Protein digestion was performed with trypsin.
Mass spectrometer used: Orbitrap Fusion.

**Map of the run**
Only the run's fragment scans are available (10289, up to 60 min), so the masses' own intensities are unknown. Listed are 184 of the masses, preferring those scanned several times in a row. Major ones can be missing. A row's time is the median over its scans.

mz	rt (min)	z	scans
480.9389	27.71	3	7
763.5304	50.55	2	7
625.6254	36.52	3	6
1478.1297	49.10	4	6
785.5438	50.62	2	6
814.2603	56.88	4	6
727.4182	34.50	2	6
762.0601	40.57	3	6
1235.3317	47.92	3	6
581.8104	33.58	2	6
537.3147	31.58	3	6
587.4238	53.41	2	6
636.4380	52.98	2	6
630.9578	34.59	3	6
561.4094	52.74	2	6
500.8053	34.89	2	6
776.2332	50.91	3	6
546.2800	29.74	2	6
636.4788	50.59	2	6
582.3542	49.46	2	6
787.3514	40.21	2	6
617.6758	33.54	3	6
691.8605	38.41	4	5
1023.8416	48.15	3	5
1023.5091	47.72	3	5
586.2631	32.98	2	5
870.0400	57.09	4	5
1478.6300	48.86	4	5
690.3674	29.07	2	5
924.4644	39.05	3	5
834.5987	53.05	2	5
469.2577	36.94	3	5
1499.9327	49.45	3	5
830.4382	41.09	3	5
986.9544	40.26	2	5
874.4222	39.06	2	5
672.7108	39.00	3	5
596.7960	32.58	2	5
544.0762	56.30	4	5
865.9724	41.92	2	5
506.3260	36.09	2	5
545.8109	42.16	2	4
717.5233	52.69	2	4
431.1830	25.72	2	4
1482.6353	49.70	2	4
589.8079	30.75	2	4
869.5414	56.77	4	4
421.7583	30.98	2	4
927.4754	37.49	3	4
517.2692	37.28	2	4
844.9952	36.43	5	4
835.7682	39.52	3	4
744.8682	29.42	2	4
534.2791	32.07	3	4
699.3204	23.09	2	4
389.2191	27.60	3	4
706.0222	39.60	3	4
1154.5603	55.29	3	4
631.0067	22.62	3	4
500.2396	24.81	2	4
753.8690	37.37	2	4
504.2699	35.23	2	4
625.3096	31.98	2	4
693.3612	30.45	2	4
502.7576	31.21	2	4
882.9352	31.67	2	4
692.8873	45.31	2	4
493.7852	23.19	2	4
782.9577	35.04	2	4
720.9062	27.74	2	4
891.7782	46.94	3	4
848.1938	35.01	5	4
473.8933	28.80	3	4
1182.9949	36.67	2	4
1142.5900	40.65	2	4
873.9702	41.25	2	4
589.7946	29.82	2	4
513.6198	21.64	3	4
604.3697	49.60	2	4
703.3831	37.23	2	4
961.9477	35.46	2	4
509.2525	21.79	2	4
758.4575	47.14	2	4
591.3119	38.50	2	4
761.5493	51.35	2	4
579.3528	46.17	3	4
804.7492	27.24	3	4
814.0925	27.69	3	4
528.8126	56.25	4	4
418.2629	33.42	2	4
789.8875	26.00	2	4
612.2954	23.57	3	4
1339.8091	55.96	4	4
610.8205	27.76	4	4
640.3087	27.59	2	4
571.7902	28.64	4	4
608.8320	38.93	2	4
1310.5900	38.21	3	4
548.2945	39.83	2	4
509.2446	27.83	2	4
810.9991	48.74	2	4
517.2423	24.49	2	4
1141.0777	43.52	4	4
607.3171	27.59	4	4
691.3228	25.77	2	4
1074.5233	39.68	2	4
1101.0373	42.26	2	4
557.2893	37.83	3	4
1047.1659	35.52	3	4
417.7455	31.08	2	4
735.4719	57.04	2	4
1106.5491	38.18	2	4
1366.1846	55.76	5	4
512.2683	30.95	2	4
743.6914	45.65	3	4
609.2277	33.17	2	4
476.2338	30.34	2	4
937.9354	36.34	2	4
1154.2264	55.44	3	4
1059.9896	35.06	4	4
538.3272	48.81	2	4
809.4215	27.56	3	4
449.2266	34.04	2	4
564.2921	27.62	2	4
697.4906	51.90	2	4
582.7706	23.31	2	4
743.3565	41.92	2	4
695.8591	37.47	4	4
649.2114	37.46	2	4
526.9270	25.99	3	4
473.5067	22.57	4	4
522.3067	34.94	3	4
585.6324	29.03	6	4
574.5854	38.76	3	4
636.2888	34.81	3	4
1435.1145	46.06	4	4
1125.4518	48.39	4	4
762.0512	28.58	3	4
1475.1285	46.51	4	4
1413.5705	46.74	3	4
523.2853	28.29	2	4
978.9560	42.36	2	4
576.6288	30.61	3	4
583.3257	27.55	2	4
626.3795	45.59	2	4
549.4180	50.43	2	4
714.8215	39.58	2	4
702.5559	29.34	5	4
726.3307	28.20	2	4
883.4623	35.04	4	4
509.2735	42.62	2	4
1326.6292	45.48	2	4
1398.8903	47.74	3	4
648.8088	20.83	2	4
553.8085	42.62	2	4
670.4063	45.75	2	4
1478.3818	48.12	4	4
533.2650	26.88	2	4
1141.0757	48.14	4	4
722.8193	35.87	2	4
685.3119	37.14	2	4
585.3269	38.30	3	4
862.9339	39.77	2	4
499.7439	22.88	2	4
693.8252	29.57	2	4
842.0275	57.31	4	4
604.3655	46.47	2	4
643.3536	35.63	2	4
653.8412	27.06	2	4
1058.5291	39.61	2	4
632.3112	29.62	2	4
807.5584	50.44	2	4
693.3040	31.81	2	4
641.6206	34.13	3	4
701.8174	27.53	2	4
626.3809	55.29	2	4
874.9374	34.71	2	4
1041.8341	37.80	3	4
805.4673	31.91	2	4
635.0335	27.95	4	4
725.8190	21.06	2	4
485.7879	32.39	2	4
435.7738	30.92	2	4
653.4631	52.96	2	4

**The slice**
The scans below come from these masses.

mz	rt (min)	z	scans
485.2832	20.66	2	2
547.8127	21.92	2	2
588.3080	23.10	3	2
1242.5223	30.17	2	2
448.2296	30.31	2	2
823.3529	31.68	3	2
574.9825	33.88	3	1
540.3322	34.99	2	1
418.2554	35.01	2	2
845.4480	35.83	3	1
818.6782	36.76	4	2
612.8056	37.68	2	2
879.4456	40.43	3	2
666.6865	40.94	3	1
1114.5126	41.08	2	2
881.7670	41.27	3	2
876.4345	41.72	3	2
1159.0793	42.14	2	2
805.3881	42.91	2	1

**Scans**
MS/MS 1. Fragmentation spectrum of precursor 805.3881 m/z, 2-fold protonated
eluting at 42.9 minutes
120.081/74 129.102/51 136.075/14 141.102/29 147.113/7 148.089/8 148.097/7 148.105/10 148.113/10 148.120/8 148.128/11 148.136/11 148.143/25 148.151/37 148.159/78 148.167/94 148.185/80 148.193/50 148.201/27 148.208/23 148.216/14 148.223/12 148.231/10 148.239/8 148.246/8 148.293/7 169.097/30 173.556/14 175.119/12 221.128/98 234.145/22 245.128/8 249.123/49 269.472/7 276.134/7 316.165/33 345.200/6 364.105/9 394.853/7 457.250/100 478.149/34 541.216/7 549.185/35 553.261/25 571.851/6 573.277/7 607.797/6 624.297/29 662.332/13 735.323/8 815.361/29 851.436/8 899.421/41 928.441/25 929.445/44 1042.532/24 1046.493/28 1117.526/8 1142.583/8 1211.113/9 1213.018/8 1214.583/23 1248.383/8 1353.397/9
Assigned peaks:
F immonium 120.081
y1-H2O 129.102
y1 147.113
a2 221.128
y2 234.145
b2 249.123
int. AFG 276.134
int. FPA 316.165
y5 553.261
y11²⁺ 607.797
y6 624.297
int. PAFFQA 662.332
y7-NH3 735.323
y8 899.421
y9 1046.493
y10 1117.526
y11 1214.583
Proposed peptide: TFFPAFFQAFGDSK (confident, 99%)

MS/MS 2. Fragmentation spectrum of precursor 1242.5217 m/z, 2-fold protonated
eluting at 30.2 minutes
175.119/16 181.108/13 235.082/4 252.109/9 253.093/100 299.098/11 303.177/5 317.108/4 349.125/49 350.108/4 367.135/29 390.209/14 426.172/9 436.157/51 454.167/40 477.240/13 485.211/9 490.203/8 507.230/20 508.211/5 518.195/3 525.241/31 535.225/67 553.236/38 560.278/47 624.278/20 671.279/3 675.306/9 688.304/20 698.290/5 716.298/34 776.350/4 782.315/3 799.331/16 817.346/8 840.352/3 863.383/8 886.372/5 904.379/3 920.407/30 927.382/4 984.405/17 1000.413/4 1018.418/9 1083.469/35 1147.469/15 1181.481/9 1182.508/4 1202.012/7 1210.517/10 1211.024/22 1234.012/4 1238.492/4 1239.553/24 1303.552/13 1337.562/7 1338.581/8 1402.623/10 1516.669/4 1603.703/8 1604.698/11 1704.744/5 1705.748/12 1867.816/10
Assigned peaks:
y1 175.119
b2-H2O 235.082
b2 253.093
int. DNS-H2O 299.098
y2 303.177
int. DNS 317.108
b3-H2O 349.125
b3-NH3 350.108
b3 367.135
y3 390.209
a4 426.172
b4-H2O 436.157
b4 454.167
y4 477.240
a5 525.241
b5-H2O 535.225
b5 553.236
y5-CH4SO 560.278
y5 624.278
y6-CH4SO 675.306
a6 688.304
b6-H2O 698.290
b6 716.298
y7-CH4SO 776.350
y14-NH3²⁺ 782.315
b7-H2O 799.331
b7 817.346
y7 840.352
y8-CH4SO 863.383
b8-H2O 886.372
b8 904.379
y9-CH4SO 920.407
y8 927.382
y9 984.405
b9-H2O 1000.413
b9 1018.418
y10-CH4SO 1083.469
y10 1147.469
b10 1181.481
p-CH4SO²⁺ 1210.517
p-CH4SO²⁺ isotope 1211.024
p-NH3²⁺ 1234.012
y12-CH4SO 1239.553
y12 1303.552
b12 1337.562
y13-CH4SO 1402.623
y14-CH4SO 1516.669
y15-CH4SO 1603.703
y15-CH4SO isotope 1604.698
y16-CH4SO 1704.744
y17-CH4SO 1867.816
Proposed peptide: HDNSVYTSNYGVYGSTDM(ox)SSQR (confident, 99%)

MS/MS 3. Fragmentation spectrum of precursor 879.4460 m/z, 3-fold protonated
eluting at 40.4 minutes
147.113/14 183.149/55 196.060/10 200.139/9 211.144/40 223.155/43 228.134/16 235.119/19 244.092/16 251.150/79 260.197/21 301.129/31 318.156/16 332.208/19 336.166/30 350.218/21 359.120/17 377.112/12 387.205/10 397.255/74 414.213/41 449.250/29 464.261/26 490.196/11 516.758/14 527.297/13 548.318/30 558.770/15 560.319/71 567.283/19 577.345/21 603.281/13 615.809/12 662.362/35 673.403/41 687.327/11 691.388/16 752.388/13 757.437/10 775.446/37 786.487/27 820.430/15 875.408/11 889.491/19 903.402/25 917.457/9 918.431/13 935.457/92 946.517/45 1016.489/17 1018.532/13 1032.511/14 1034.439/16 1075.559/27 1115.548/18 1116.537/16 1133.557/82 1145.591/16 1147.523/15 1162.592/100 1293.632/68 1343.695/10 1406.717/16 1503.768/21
Assigned peaks:
y1 147.113
int. PL-CO 183.149
int. NL-CO 200.139
int. PL 211.144
int. HL-CO 223.155
int. NL 228.134
int. PH 235.119
int. NE 244.092
int. HL 251.150
y2 260.197
int. YH 301.129
b3-H2O 318.156
b3 336.166
int. HLV 350.218
int. NED 359.120
int. SEC(cam) 377.112
int. C(cam)LL 387.205
y3 397.255
int. LYH 414.213
b4 449.250
int. HLVN 464.261
int. SEC(cam)L 490.196
int. LLYH 527.297
b5 548.318
b10-NH3²⁺ 558.770
y4 560.319
b10²⁺ 567.283
b11²⁺ 615.809
b6 662.362
y5 673.403
y12²⁺ 752.388
b7-H2O 757.437
b7 775.446
y6 786.487
b8 889.491
y7 946.517
b9 1018.532
y8 1075.559
b10-H2O 1115.548
b10-NH3 1116.537
b10 1133.557
y9 1162.592
y10 1293.632
b12 1343.695
y11 1406.717
y12 1503.768
Proposed peptide: TPHLVNLNEDPLMSEC(cam)LLYHIK (confident, 99%)

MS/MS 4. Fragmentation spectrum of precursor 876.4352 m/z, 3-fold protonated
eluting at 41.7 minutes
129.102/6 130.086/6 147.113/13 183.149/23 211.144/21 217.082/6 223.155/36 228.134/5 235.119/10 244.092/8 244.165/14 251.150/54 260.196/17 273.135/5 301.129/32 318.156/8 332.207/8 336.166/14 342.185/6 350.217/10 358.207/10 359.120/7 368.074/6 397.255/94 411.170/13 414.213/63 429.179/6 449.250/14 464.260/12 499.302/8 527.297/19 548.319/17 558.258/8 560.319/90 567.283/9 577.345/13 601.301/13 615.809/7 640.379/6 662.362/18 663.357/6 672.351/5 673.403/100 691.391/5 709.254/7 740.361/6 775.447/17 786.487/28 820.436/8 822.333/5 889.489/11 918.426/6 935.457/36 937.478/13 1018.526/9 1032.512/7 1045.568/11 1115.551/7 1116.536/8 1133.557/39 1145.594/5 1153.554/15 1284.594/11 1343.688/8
Relative to scan 3, the neutral mass is about 9.03 Da lighter. The peaks in common include that scan's b11²⁺, b12, y1, y2, y3, y4, y5 and y6. Moved by the same mass: that scan's y7 to 937.478, y9 to 1153.554, y10 to 1284.594.
Assigned peaks:
y1-H2O 129.102
y1-NH3 130.086
y1 147.113
int. PL-CO 183.149
int. PL 211.144
int. SE 217.082
int. HL-CO 223.155
int. NL 228.134
int. PH 235.119
int. NE 244.092
int. HL 251.150
y2 260.196
int. YH-CO 273.135
int. YH 301.129
b3-H2O 318.156
b3 336.166
int. PLM 342.185
int. HLV 350.217
int. NED 359.120
int. SEC(triox) 368.074
y3 397.255
int. LYH 414.213
b4 449.250
int. HLVN 464.260
int. LLYH 527.297
b5 548.319
int. PLMSE 558.258
y4 560.319
b10²⁺ 567.283
b11²⁺ 615.809
b6 662.362
b12²⁺ 672.351
y5 673.403
int. PLMSEC(triox) 709.254
b7 775.447
y6 786.487
b8 889.489
y7 937.478
b9 1018.526
b10-H2O 1115.551
b10-NH3 1116.536
b10 1133.557
y9 1153.554
y10 1284.594
b12 1343.688
Proposed peptide: TPHLVNLNEDPLMSEC(triox)LLYHIK (probable, 90%)

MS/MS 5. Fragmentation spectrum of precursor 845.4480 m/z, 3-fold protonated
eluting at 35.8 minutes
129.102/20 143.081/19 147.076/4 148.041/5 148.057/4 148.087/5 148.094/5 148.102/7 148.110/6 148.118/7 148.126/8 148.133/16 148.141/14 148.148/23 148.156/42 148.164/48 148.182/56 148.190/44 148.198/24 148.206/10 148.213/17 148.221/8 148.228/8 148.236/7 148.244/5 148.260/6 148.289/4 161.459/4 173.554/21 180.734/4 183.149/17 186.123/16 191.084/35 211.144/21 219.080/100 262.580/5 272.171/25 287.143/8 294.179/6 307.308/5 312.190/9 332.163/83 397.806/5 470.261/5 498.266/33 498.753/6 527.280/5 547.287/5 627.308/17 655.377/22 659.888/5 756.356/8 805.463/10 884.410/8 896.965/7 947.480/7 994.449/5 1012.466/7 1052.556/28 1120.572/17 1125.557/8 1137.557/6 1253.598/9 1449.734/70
Assigned peaks: nothing assigned
Proposed peptide: no peptide assigned

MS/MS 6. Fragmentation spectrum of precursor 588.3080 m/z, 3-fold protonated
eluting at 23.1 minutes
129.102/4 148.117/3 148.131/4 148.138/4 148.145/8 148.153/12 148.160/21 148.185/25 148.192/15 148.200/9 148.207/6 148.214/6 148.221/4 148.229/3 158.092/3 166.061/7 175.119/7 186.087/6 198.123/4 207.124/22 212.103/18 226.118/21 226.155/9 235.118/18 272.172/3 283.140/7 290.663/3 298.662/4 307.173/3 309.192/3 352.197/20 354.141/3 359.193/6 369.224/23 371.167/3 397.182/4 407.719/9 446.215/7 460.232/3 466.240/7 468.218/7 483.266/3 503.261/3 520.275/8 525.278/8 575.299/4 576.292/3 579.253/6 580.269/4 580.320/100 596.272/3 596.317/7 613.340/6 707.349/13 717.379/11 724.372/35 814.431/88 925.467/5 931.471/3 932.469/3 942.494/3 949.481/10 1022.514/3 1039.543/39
Assigned peaks:
y1-NH3 158.092
y1 175.119
int. NA 186.087
int. QP-CO 198.123
int. PH-CO 207.124
int. PN 212.103
int. QP 226.118
b2 226.155
int. PH 235.118
y2 272.172
int. PNA 283.140
y5²⁺ 290.663
b6²⁺ 298.662
y3-NH3 352.197
y6²⁺ 359.193
y3 369.224
int. NANA 371.167
int. PNAN 397.182
y7²⁺ 407.719
int. PHPN 446.215
int. PQPH 460.232
y4-NH3 466.240
int. PNANA 468.218
y4 483.266
y9²⁺ 520.275
b5 525.278
y5 580.320
b6 596.317
b7-NH3 707.349
y6 717.379
b7 724.372
y7 814.431
y8-NH3 925.467
b9-H2O 931.471
b9-H2O isotope 932.469
y8 942.494
b9 949.481
y9-NH3 1022.514
y9 1039.543
Proposed peptide: KPNANAQPQPHPNPPR (confident, 99%)

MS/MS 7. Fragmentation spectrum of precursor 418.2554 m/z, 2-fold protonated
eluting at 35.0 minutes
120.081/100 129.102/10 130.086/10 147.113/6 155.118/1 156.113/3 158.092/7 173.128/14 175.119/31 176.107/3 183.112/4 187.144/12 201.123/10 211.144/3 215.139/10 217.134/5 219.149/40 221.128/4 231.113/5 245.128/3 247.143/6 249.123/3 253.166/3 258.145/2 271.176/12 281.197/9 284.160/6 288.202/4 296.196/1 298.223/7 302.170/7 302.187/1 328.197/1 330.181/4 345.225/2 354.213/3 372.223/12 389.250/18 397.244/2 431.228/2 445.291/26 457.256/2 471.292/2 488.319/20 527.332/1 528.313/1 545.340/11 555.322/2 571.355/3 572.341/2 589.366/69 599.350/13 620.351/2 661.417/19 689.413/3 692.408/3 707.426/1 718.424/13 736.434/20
Assigned peaks:
F immonium 120.081
y1-NH3 158.092
int. TV-CO 173.128
y1 175.119
int. TV-H2O 183.112
int. TL-CO 187.144
int. TV 201.123
int. TL 215.139
a2 219.149
int. FT-CO 221.128
int. FT-H2O 231.113
b2 247.143
int. FT 249.123
y2-NH3 271.176
int. TVT-H2O 284.160
y2 288.202
int. TVT 302.170
b3-H2O 330.181
y3-NH3 372.223
y3 389.250
y4-NH3 471.292
y4 488.319
y5-H2O 571.355
y5-NH3 572.341
y5 589.366
y6-H2O 718.424
y6 736.434
Proposed peptide: VFTVTLR (confident, 99%)

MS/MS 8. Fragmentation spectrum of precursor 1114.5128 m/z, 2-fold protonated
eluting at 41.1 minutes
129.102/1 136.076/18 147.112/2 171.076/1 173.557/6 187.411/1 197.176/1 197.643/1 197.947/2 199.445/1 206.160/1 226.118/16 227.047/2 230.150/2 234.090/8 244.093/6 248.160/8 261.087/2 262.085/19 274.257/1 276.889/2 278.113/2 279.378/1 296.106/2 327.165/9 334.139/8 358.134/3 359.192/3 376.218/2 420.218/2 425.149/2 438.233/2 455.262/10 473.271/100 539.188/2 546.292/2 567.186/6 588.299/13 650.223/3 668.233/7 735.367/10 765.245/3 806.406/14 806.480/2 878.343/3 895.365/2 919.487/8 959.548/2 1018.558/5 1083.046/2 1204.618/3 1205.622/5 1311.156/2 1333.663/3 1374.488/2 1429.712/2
Assigned peaks:
y1-H2O 129.102
Y immonium 136.076
y1 147.112
int. PQ 226.118
y2-H2O 230.150
a2 234.090
int. NE 244.093
y2 248.160
b2 262.085
int. YN 278.113
int. PQT 327.165
int. AFD 334.139
int. NEN 358.134
y3-NH3 359.192
y3 376.218
b3 425.149
y4-H2O 455.262
y4 473.271
b4 539.188
int. C(cam)YNE 567.186
y5 588.299
b5-H2O 650.223
b5 668.233
y6 735.367
b6-NH3 765.245
y7 806.406
b7-NH3 878.343
b7 895.365
y8 919.487
y9 1018.558
y11 1204.618
y12 1333.663
y13-NH3 1429.712
Proposed peptide: TC(cam)YNENIEGEVLAFDPQTK (confident, 99%)

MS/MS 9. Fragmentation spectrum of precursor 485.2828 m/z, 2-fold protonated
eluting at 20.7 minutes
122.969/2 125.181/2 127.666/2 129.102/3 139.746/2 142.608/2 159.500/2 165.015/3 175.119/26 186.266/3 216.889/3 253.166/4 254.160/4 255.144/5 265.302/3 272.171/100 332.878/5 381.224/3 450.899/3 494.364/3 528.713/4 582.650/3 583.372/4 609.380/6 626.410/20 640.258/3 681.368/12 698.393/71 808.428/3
Assigned peaks:
y1 175.119
b2-NH3 253.166
y2-H2O 254.160
y2-NH3 255.144
y2 272.171
b3-NH3 381.224
b5 583.372
b6-NH3 681.368
b6 698.393
Proposed peptide: RLQGKDPR (unlikely, 35%); else AISAAQRPR (unlikely, 25%); else something unlisted (possible, 40%)
More than one peptide fits the precursor and some of the fragments.

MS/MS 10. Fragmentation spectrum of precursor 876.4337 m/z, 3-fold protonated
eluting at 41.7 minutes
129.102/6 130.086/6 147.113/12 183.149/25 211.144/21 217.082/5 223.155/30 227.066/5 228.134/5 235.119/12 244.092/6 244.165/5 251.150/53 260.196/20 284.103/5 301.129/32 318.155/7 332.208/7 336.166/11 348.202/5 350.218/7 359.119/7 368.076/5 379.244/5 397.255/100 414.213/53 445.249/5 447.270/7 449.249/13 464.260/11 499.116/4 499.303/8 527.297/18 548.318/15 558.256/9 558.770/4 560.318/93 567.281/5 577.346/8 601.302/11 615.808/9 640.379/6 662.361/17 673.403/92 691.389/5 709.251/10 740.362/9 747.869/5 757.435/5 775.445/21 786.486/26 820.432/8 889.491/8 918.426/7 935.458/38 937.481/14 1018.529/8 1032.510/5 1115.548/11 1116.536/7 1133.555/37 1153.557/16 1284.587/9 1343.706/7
The same precursor as scan 4 and at about the same time. Recurring here: scan 4's y2, y3, y4, y5, y6, y7, y9 and y10.
Assigned peaks:
y1-H2O 129.102
y1-NH3 130.086
y1 147.113
int. PL-CO 183.149
int. PL 211.144
int. SE 217.082
int. HL-CO 223.155
int. NL 228.134
int. PH 235.119
int. NE 244.092
int. HL 251.150
y2 260.196
int. YH 301.129
b3-H2O 318.155
b3 336.166
int. PHL 348.202
int. HLV 350.218
int. NED 359.119
int. SEC(triox) 368.076
y3-H2O 379.244
y3 397.255
int. LYH 414.213
b8²⁺ 445.249
int. PHLV 447.270
b4 449.249
int. HLVN 464.260
int. MSEC(triox) 499.116
int. LLYH 527.297
b5 548.318
int. PLMSE 558.256
b10-NH3²⁺ 558.770
y4 560.318
b10²⁺ 567.281
b11²⁺ 615.808
b6 662.361
y5 673.403
int. PLMSEC(triox) 709.251
y12²⁺ 747.869
b7-H2O 757.435
b7 775.445
y6 786.486
b8 889.491
y7 937.481
b9 1018.529
b10-H2O 1115.548
b10-NH3 1116.536
b10 1133.555
y9 1153.557
y10 1284.587
b12 1343.706
Proposed peptide: TPHLVNLNEDPLMSEC(triox)LLYHIK (probable, 90%)

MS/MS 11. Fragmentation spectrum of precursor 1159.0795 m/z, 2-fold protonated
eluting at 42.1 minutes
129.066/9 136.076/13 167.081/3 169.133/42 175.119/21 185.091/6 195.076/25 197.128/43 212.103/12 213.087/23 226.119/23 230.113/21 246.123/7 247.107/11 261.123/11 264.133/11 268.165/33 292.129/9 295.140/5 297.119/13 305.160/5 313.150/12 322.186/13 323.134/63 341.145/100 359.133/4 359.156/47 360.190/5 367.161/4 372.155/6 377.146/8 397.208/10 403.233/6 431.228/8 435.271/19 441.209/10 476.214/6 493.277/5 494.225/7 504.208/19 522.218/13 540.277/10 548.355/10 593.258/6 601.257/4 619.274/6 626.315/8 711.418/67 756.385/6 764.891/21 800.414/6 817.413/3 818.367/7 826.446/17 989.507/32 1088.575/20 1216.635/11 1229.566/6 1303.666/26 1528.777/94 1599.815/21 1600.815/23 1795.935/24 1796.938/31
Assigned peaks:
Y immonium 136.076
int. PV-CO 169.133
y1 175.119
int. PV 197.128
int. TQ-H2O 212.103
b2-H2O 213.087
int. PQ 226.119
int. TQ 230.113
int. YP 261.123
int. QY-CO 264.133
int. PVA 268.165
int. QY 292.129
int. PQS-H2O 295.140
y2-NH3 305.160
int. PQS 313.150
y2 322.186
b3-H2O 341.145
b3 359.156
int. YPV 360.190
int. YPVA 431.228
y3 435.271
int. PQSQ 441.209
int. PVAPQ 493.277
a4 494.225
b4-H2O 504.208
b4 522.218
int. PQSQV 540.277
y4 548.355
b5-H2O 601.257
b5 619.274
y5 711.418
y12-NH3²⁺ 756.385
y12²⁺ 764.891
y13²⁺ 800.414
y6 826.446
y7 989.507
y8 1088.575
y9 1216.635
y10 1303.666
y12 1528.777
y13 1599.815
y13 isotope 1600.815
y15 1795.935
y15 isotope 1796.938
Proposed peptide: ETQYPVAPQSQVYDYILFR (confident, 99%)

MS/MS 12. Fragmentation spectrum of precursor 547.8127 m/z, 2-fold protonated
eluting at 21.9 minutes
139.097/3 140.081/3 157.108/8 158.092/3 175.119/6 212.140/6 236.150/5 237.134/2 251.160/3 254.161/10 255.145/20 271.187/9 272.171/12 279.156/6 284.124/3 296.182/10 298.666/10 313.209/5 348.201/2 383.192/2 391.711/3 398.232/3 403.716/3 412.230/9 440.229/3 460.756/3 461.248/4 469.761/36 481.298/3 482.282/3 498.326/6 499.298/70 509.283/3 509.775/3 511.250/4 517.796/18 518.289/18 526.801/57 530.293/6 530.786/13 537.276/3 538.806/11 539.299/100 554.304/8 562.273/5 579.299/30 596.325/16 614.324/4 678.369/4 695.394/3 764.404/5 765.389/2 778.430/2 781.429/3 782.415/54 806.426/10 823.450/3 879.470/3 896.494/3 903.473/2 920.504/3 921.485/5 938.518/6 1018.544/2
Assigned peaks:
y1-H2O 157.108
y1-NH3 158.092
y1 175.119
y2-H2O 254.161
y2-NH3 255.145
y2 272.171
int. PAD 284.124
b2-NH3 296.182
b5²⁺ 298.666
b2 313.209
b6²⁺ 348.201
int. PADV 383.192
y7²⁺ 391.711
b7-NH3²⁺ 403.716
b7²⁺ 412.230
b8²⁺ 460.756
y8-NH3²⁺ 461.248
y8²⁺ 469.761
b4 481.298
y4 499.298
int. PADVQ 511.250
p-H2O²⁺ 538.806
p-NH3²⁺ 539.299
b5-NH3 579.299
b5 596.325
y5 614.324
b6-NH3 678.369
b6 695.394
y7-H2O 764.404
y7-NH3 765.389
y7 782.415
b7-NH3 806.426
b7 823.450
b8-NH3 903.473
b8 920.504
y8-NH3 921.485
y8 938.518
Proposed peptide: RRPADVQPR (confident, 99%)

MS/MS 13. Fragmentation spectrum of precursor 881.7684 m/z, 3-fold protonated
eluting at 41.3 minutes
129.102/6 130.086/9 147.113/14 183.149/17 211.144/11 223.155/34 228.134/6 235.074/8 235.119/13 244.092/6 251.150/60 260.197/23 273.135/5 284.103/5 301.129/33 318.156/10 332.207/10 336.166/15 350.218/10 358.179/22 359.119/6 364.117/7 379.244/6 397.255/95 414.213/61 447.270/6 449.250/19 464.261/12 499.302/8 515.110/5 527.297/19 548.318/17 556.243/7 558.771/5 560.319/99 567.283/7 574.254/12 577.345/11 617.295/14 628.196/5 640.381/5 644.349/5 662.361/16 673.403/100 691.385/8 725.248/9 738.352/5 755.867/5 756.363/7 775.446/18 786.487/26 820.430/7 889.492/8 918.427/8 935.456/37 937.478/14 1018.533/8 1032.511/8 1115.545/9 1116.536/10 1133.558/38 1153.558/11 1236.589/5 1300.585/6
Against scan 4, this peptide measures about 16.00 Da heavier. The peaks in common include scan 4's y1, y2, y3, y4, y5, y6, y7 and y9. Shifted by that mass: scan 4's y10 to 1300.585.
Assigned peaks:
y1-H2O 129.102
y1-NH3 130.086
y1 147.113
int. PL-CO 183.149
int. PL 211.144
int. HL-CO 223.155
int. NL 228.134
int. M(ox)S 235.074
int. PH 235.119
int. NE 244.092
int. HL 251.150
y2 260.197
int. YH-CO 273.135
int. YH 301.129
b3-H2O 318.156
b3 336.166
int. HLV 350.218
int. PLM(ox) 358.179
int. NED 359.119
int. M(ox)SE 364.117
y3-H2O 379.244
y3 397.255
int. LYH 414.213
int. PHLV 447.270
b4 449.250
int. HLVN 464.261
int. M(ox)SEC(triox) 515.110
int. LLYH 527.297
b5 548.318
b10-NH3²⁺ 558.771
y4 560.319
b10²⁺ 567.283
int. PLM(ox)SE 574.254
b6-H2O 644.349
b6 662.361
y5 673.403
int. PLM(ox)SEC(triox) 725.248
y12²⁺ 755.867
y12²⁺ isotope 756.363
b7 775.446
y6 786.487
b8 889.492
y7 937.478
b9 1018.533
b10-H2O 1115.545
b10-NH3 1116.536
b10 1133.558
y9 1153.558
y10-CH4SO 1236.589
y10 1300.585
Proposed peptide: TPHLVNLNEDPLM(ox)SEC(triox)LLYHIK (probable, 90%)

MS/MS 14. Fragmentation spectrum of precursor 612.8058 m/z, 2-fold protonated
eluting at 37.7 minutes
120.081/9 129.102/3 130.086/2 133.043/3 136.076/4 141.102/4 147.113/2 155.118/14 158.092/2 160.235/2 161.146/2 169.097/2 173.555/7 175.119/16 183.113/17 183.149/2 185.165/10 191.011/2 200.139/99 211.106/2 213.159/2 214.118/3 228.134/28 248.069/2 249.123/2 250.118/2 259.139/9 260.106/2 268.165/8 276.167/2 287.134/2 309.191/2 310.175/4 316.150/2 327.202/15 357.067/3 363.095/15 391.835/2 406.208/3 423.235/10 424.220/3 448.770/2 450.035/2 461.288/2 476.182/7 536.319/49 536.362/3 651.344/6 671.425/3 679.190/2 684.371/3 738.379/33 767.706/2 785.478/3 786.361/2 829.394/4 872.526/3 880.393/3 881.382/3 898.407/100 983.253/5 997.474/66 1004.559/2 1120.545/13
Assigned peaks:
F immonium 120.081
C(cam) immonium 133.043
y1-NH3 158.092
y1 175.119
int. LV-CO 185.165
a2 200.139
b2-NH3 211.106
int. LV 213.159
b2 228.134
int. C(cam)S 248.069
int. FT 249.123
y2-NH3 259.139
int. VC(cam) 260.106
y2 276.167
b3-H2O 309.191
b3-NH3 310.175
int. SDL 316.150
b3 327.202
int. C(cam)SD 363.095
y3-NH3 406.208
y3 423.235
int. C(cam)SDL 476.182
y4 536.319
y5 651.344
y6 738.379
y7-H2O 880.393
y7-NH3 881.382
y7 898.407
y8 997.474
Proposed peptide: NLVC(cam)SDLFTR (confident, 99%)

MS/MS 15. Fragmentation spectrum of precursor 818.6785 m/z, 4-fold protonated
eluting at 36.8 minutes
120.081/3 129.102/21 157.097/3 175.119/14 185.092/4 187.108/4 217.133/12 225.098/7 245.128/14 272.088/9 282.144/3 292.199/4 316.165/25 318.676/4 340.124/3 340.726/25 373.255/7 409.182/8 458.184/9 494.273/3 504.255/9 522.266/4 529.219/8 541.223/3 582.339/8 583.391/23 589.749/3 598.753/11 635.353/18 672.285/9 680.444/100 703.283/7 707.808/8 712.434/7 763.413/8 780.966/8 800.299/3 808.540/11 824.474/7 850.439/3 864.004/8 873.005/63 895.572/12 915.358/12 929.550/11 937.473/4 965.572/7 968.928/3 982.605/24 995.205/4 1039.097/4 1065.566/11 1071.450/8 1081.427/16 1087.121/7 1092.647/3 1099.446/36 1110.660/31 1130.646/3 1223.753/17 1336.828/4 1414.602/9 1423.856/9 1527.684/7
Assigned peaks:
F immonium 120.081
int. SP-CO 157.097
y1 175.119
int. SP 185.092
int. PF-CO 217.133
int. SH 225.098
int. PF 245.128
b3-H2O 272.088
int. PPS 282.144
y5²⁺ 292.199
int. PFA 316.165
y6²⁺ 340.726
y3 373.255
int. PSHS 409.182
b8²⁺ 458.184
int. PSHSL 522.266
int. PC(cam)RD 529.219
b10-H2O²⁺ 541.223
y16³⁺ 582.339
y5 583.391
b11-H2O²⁺ 589.749
b11²⁺ 598.753
int. PSHSLI 635.353
b12²⁺ 672.285
y6 680.444
b6 703.283
b13²⁺ 707.808
y13²⁺ 712.434
y14²⁺ 780.966
b7-H2O 800.299
y7 808.540
y15²⁺ 824.474
y16-H2O²⁺ 864.004
y16²⁺ 873.005
y8 895.572
b8 915.358
y17²⁺ 929.550
y9-NH3 965.572
y9 982.605
a10 1071.450
b10-H2O 1081.427
y20²⁺ 1087.121
y10-H2O 1092.647
b10 1099.446
y10 1110.660
y21²⁺ 1130.646
y11 1223.753
y12 1336.828
b13 1414.602
y13 1423.856
b14 1527.684
Proposed peptide: DSSPC(cam)RDPPSPFALPSHSLIQSSKPPIVVR (confident, 99%)

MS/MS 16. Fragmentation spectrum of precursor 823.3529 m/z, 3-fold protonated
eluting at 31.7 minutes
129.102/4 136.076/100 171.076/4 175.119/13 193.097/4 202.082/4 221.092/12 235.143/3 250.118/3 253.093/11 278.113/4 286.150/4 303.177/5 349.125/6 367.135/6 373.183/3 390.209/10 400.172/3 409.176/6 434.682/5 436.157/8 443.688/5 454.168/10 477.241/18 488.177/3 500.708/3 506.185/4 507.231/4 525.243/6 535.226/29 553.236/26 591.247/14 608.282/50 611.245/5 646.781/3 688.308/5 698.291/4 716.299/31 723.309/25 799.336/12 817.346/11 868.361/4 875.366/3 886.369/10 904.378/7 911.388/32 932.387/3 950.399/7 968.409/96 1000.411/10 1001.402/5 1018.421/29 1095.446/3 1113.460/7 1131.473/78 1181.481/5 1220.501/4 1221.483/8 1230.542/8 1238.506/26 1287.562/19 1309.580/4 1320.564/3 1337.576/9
Compared with scan 2, the neutral mass is about 15.99 Da lighter. Recurring here: that scan's b8, b9, b10, b12, y1, y2, y3 and y4. Moved by the same mass: that scan's y5 to 608.282, y8 to 911.388, y9 to 968.409, y10 to 1131.473, y12 to 1287.562.
Assigned peaks:
Y immonium 136.076
y1 175.119
int. YG-CO 193.097
int. NS 202.082
int. YG 221.092
int. NY-CO 250.118
b2 253.093
int. NY 278.113
y2-NH3 286.150
y2 303.177
b3-H2O 349.125
b3 367.135
y3-NH3 373.183
y3 390.209
b7-H2O²⁺ 400.172
b7²⁺ 409.176
b4-H2O 436.157
b8-H2O²⁺ 443.688
b4 454.168
y4 477.241
b9-H2O²⁺ 500.708
a5 525.243
b5-H2O 535.226
b5 553.236
b10²⁺ 591.247
y5 608.282
b11-NH3²⁺ 611.245
a6 688.308
b6-H2O 698.291
b6 716.299
y6 723.309
b7-H2O 799.336
b7 817.346
y16-NH3²⁺ 868.361
b8-H2O 886.369
b8 904.378
y8 911.388
y9-H2O 950.399
y9 968.409
b9-H2O 1000.411
b9-NH3 1001.402
b9 1018.421
y10-H2O 1113.460
y10 1131.473
b10 1181.481
b11-H2O 1220.501
b11-NH3 1221.483
y11 1230.542
b11 1238.506
y12 1287.562
a12 1309.580
b12 1337.576
Proposed peptide: HDNSVYTSNYGVYGSTDMSSQR (confident, 99%)

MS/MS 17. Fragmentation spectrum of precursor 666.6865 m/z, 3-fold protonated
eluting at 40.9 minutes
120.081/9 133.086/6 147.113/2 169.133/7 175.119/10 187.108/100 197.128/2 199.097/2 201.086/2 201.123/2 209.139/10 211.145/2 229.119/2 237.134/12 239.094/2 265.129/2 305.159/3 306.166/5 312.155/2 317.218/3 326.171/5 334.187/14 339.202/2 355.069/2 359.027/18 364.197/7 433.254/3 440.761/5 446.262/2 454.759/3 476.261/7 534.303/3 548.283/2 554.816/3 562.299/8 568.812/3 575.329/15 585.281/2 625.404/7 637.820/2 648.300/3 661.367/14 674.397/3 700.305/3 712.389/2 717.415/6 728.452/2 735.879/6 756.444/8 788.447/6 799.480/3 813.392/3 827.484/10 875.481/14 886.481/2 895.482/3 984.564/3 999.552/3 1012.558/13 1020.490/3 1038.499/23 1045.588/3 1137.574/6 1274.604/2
Assigned peaks:
F immonium 120.081
y2 187.108
a2 201.123
b2 229.119
int. DPV 312.155
b3 326.171
int. PVH 334.187
int. PQI 339.202
int. PVHV 433.254
int. PQIH 476.261
a5 534.303
y10-NH3²⁺ 548.283
b5 562.299
b10²⁺ 568.812
int. PQIHV 575.329
b6 661.367
b8 886.481
b9 999.552
Proposed peptide: IDPVHVPQIHVSNFDLPA (probable, 90%)
Probably co-isolated: LRELLMAQGLSASALEGLK (3+), giving y1 147.113, y3 317.218, y4 446.262, b5 625.404, y7 717.415, b6 756.444, y8 788.447, b7 827.484, y9 875.481, b9 1012.558, y11 1045.588

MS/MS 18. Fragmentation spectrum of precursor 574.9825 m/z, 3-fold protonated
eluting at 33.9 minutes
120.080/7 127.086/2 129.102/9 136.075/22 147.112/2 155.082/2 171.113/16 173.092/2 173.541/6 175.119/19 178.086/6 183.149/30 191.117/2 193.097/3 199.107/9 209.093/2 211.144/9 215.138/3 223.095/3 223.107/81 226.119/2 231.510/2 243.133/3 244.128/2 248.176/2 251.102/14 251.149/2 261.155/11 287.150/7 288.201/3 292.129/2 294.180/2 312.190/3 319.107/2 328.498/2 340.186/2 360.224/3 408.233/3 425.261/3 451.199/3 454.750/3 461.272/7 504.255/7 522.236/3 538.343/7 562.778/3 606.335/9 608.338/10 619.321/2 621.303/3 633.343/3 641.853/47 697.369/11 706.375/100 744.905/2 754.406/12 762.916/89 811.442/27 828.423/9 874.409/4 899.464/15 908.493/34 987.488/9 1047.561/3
Assigned peaks:
F immonium 120.080
a2 171.113
y1 175.119
int. PL-CO 183.149
b2 199.107
int. PL 211.144
int. LE-CO 215.138
int. LE 243.133
int. IH 251.149
y2 288.201
b3-H2O 294.180
b3 312.190
int. PLE 340.186
y3-NH3 408.233
y3 425.261
y8²⁺ 454.750
int. EAFR 504.255
y4 538.343
y10²⁺ 606.335
y11-NH3²⁺ 633.343
y11²⁺ 641.853
y12-H2O²⁺ 697.369
y12²⁺ 706.375
y13-NH3²⁺ 754.406
y13²⁺ 762.916
y7 811.442
y8 908.493
y9-NH3 1047.561
Proposed peptide: TPLEAFRPSGEIHLR (confident, 99%)

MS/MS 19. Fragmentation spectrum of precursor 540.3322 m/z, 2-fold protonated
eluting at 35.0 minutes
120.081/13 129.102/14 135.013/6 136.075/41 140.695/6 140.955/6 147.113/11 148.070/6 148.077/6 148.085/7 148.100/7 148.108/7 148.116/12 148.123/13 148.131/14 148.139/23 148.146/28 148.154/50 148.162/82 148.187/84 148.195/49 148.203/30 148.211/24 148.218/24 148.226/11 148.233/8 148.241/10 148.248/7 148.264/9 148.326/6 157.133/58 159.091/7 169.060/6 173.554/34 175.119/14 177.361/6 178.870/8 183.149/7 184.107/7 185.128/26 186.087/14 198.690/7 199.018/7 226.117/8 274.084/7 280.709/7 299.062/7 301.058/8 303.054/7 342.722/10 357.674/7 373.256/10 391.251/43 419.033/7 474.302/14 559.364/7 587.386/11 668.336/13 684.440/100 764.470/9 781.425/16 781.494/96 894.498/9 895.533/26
Assigned peaks:
a2 157.133
y1 175.119
b2 185.128
y6²⁺ 342.722
y3 373.256
y7²⁺ 391.251
y4 474.302
y5 587.386
y6 684.440
y7-NH3 764.470
y7 781.494
y8 895.533
Proposed peptide: ALNPPLTVVR (confident, 99%)

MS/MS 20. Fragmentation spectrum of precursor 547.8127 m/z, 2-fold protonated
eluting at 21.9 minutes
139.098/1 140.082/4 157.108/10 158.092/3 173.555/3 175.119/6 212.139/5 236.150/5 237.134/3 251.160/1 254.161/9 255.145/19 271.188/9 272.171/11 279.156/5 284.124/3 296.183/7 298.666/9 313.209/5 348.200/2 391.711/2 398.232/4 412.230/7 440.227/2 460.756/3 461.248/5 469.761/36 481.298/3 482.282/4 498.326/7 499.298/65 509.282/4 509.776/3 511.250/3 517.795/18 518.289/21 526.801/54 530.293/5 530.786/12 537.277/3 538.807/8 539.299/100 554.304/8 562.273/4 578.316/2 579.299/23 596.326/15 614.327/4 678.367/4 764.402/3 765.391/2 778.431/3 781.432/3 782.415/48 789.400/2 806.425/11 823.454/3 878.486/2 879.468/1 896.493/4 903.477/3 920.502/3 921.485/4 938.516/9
The same precursor as scan 12 and at about the same time. Shared peaks include that scan's y1, y2, y4, y5, y7, y7²⁺, y8 and y8²⁺.
Assigned peaks:
y1-H2O 157.108
y1-NH3 158.092
y1 175.119
y2-H2O 254.161
y2-NH3 255.145
y2 272.171
int. PAD 284.124
b2-NH3 296.183
b5²⁺ 298.666
b2 313.209
b6²⁺ 348.200
y7²⁺ 391.711
b7²⁺ 412.230
int. RPAD 440.227
b8²⁺ 460.756
y8-NH3²⁺ 461.248
y8²⁺ 469.761
b4 481.298
y4 499.298
int. PADVQ 511.250
p-H2O²⁺ 538.807
p-NH3²⁺ 539.299
b5-H2O 578.316
b5-NH3 579.299
b5 596.326
y5 614.327
b6-NH3 678.367
y7-H2O 764.402
y7-NH3 765.391
y7 782.415
b7-NH3 806.425
b7 823.454
b8-NH3 903.477
b8 920.502
y8-NH3 921.485
y8 938.516
Proposed peptide: RRPADVQPR (confident, 99%)

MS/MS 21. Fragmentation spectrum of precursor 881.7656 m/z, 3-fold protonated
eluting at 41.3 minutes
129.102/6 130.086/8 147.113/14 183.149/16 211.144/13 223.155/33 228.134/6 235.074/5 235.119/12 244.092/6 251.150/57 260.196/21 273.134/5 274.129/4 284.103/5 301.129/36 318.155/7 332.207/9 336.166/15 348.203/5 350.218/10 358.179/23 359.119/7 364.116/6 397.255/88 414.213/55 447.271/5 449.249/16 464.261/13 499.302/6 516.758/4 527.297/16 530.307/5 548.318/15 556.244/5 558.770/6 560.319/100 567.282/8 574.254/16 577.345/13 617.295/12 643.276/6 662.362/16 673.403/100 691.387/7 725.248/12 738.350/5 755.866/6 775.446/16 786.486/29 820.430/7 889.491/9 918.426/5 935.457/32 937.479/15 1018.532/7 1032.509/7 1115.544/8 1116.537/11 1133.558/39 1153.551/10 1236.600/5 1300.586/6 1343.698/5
The same precursor as scan 13 and at about the same time. Shared peaks include scan 13's y3, y4, y5, y6, y7, y9, y10 and y12²⁺.
Assigned peaks:
y1-H2O 129.102
y1-NH3 130.086
y1 147.113
int. PL-CO 183.149
int. PL 211.144
int. HL-CO 223.155
int. NL 228.134
int. M(ox)S 235.074
int. PH 235.119
int. NE 244.092
int. HL 251.150
y2 260.196
int. YH-CO 273.134
int. YH 301.129
b3-H2O 318.155
b3 336.166
int. PHL 348.203
int. HLV 350.218
int. PLM(ox) 358.179
int. NED 359.119
int. M(ox)SE 364.116
y3 397.255
int. LYH 414.213
int. PHLV 447.271
b4 449.249
int. HLVN 464.261
int. LLYH 527.297
b5-H2O 530.307
b5 548.318
b10-NH3²⁺ 558.770
y4 560.319
b10²⁺ 567.282
int. PLM(ox)SE 574.254
b6 662.362
y5 673.403
int. PLM(ox)SEC(triox) 725.248
y12²⁺ 755.866
b7 775.446
y6 786.486
b8 889.491
y7 937.479
b9 1018.532
b10-H2O 1115.544
b10-NH3 1116.537
b10 1133.558
y9 1153.551
y10 1300.586
b12 1343.698
Proposed peptide: TPHLVNLNEDPLM(ox)SEC(triox)LLYHIK (probable, 90%)

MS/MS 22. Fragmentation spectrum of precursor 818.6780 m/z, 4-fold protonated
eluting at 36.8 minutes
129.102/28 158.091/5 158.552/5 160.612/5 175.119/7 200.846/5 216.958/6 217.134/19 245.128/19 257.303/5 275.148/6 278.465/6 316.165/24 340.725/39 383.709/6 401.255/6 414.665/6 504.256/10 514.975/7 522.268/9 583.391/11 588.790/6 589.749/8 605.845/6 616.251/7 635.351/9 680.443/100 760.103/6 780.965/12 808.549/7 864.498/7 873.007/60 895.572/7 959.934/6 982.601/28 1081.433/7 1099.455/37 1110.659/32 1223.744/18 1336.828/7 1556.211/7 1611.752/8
Same precursor as scan 15 and at about the same time. Shared peaks include that scan's y6²⁺, y8, y9, y10, y11, y12, y14²⁺ and y16²⁺.
Assigned peaks:
y1-NH3 158.091
y1 175.119
int. PF-CO 217.134
int. PF 245.128
int. PFA 316.165
y6²⁺ 340.725
int. PSHSL 522.268
y5 583.391
b11-H2O²⁺ 589.749
int. PSHSLI 635.351
y6 680.443
y14²⁺ 780.965
y16-NH3²⁺ 864.498
y16²⁺ 873.007
y8 895.572
y9 982.601
b10-H2O 1081.433
b10 1099.455
y10 1110.659
y11 1223.744
y12 1336.828
Proposed peptide: DSSPC(cam)RDPPSPFALPSHSLIQSSKPPIVVR (probable, 90%)

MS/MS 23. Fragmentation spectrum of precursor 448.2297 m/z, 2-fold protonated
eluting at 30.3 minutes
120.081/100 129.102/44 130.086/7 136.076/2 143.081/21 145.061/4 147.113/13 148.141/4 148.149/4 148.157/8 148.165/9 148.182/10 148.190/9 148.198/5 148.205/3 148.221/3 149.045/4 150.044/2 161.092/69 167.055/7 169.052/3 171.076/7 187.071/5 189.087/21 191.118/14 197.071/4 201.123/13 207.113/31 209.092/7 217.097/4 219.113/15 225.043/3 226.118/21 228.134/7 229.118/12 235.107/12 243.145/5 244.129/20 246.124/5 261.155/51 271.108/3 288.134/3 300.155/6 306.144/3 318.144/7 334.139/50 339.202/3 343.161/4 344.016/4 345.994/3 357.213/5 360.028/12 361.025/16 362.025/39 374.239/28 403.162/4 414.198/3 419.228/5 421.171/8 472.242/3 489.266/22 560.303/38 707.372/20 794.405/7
Assigned peaks:
F immonium 120.081
y1-H2O 129.102
y1-NH3 130.086
y1 147.113
a2 161.092
b2-H2O 171.076
int. AD 187.071
b2 189.087
int. FA-CO 191.118
int. DL-CO 201.123
int. SF-CO 207.113
int. SF-H2O 217.097
int. FA 219.113
int. LN 228.134
int. DL 229.118
int. SF 235.107
y2-H2O 243.145
y2-NH3 244.129
y2 261.155
int. SFA-H2O 288.134
int. ADL 300.155
int. SFA 306.144
b3-H2O 318.144
int. FAD 334.139
int. DLN 343.161
y3-NH3 357.213
y3 374.239
int. ADLN 414.198
int. SFAD 421.171
y4-NH3 472.242
y4 489.266
y5 560.303
y6 707.372
y7 794.405
Proposed peptide: TSFADLNK (confident, 99%)

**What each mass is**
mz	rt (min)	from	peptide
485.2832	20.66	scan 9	RLQGKDPR (only a guess)
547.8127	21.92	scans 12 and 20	RRPADVQPR
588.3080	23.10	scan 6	KPNANAQPQPHPNPPR
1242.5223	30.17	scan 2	HDNSVYTSNYGVYGSTDM(ox)SSQR
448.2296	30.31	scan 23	TSFADLNK
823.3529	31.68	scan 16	HDNSVYTSNYGVYGSTDMSSQR
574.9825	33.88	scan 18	TPLEAFRPSGEIHLR
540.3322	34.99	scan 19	ALNPPLTVVR
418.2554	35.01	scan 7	VFTVTLR
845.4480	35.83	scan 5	unassigned
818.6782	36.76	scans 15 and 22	DSSPC(cam)RDPPSPFALPSHSLIQSSKPPIVVR
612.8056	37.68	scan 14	NLVC(cam)SDLFTR
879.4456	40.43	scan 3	TPHLVNLNEDPLMSEC(cam)LLYHIK
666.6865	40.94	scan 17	IDPVHVPQIHVSNFDLPA
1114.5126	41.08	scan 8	TC(cam)YNENIEGEVLAFDPQTK
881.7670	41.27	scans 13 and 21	TPHLVNLNEDPLM(ox)SEC(triox)LLYHIK
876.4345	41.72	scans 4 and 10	TPHLVNLNEDPLMSEC(triox)LLYHIK
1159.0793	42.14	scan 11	ETQYPVAPQSQVYDYILFR
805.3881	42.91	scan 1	TFFPAFFQAFGDSK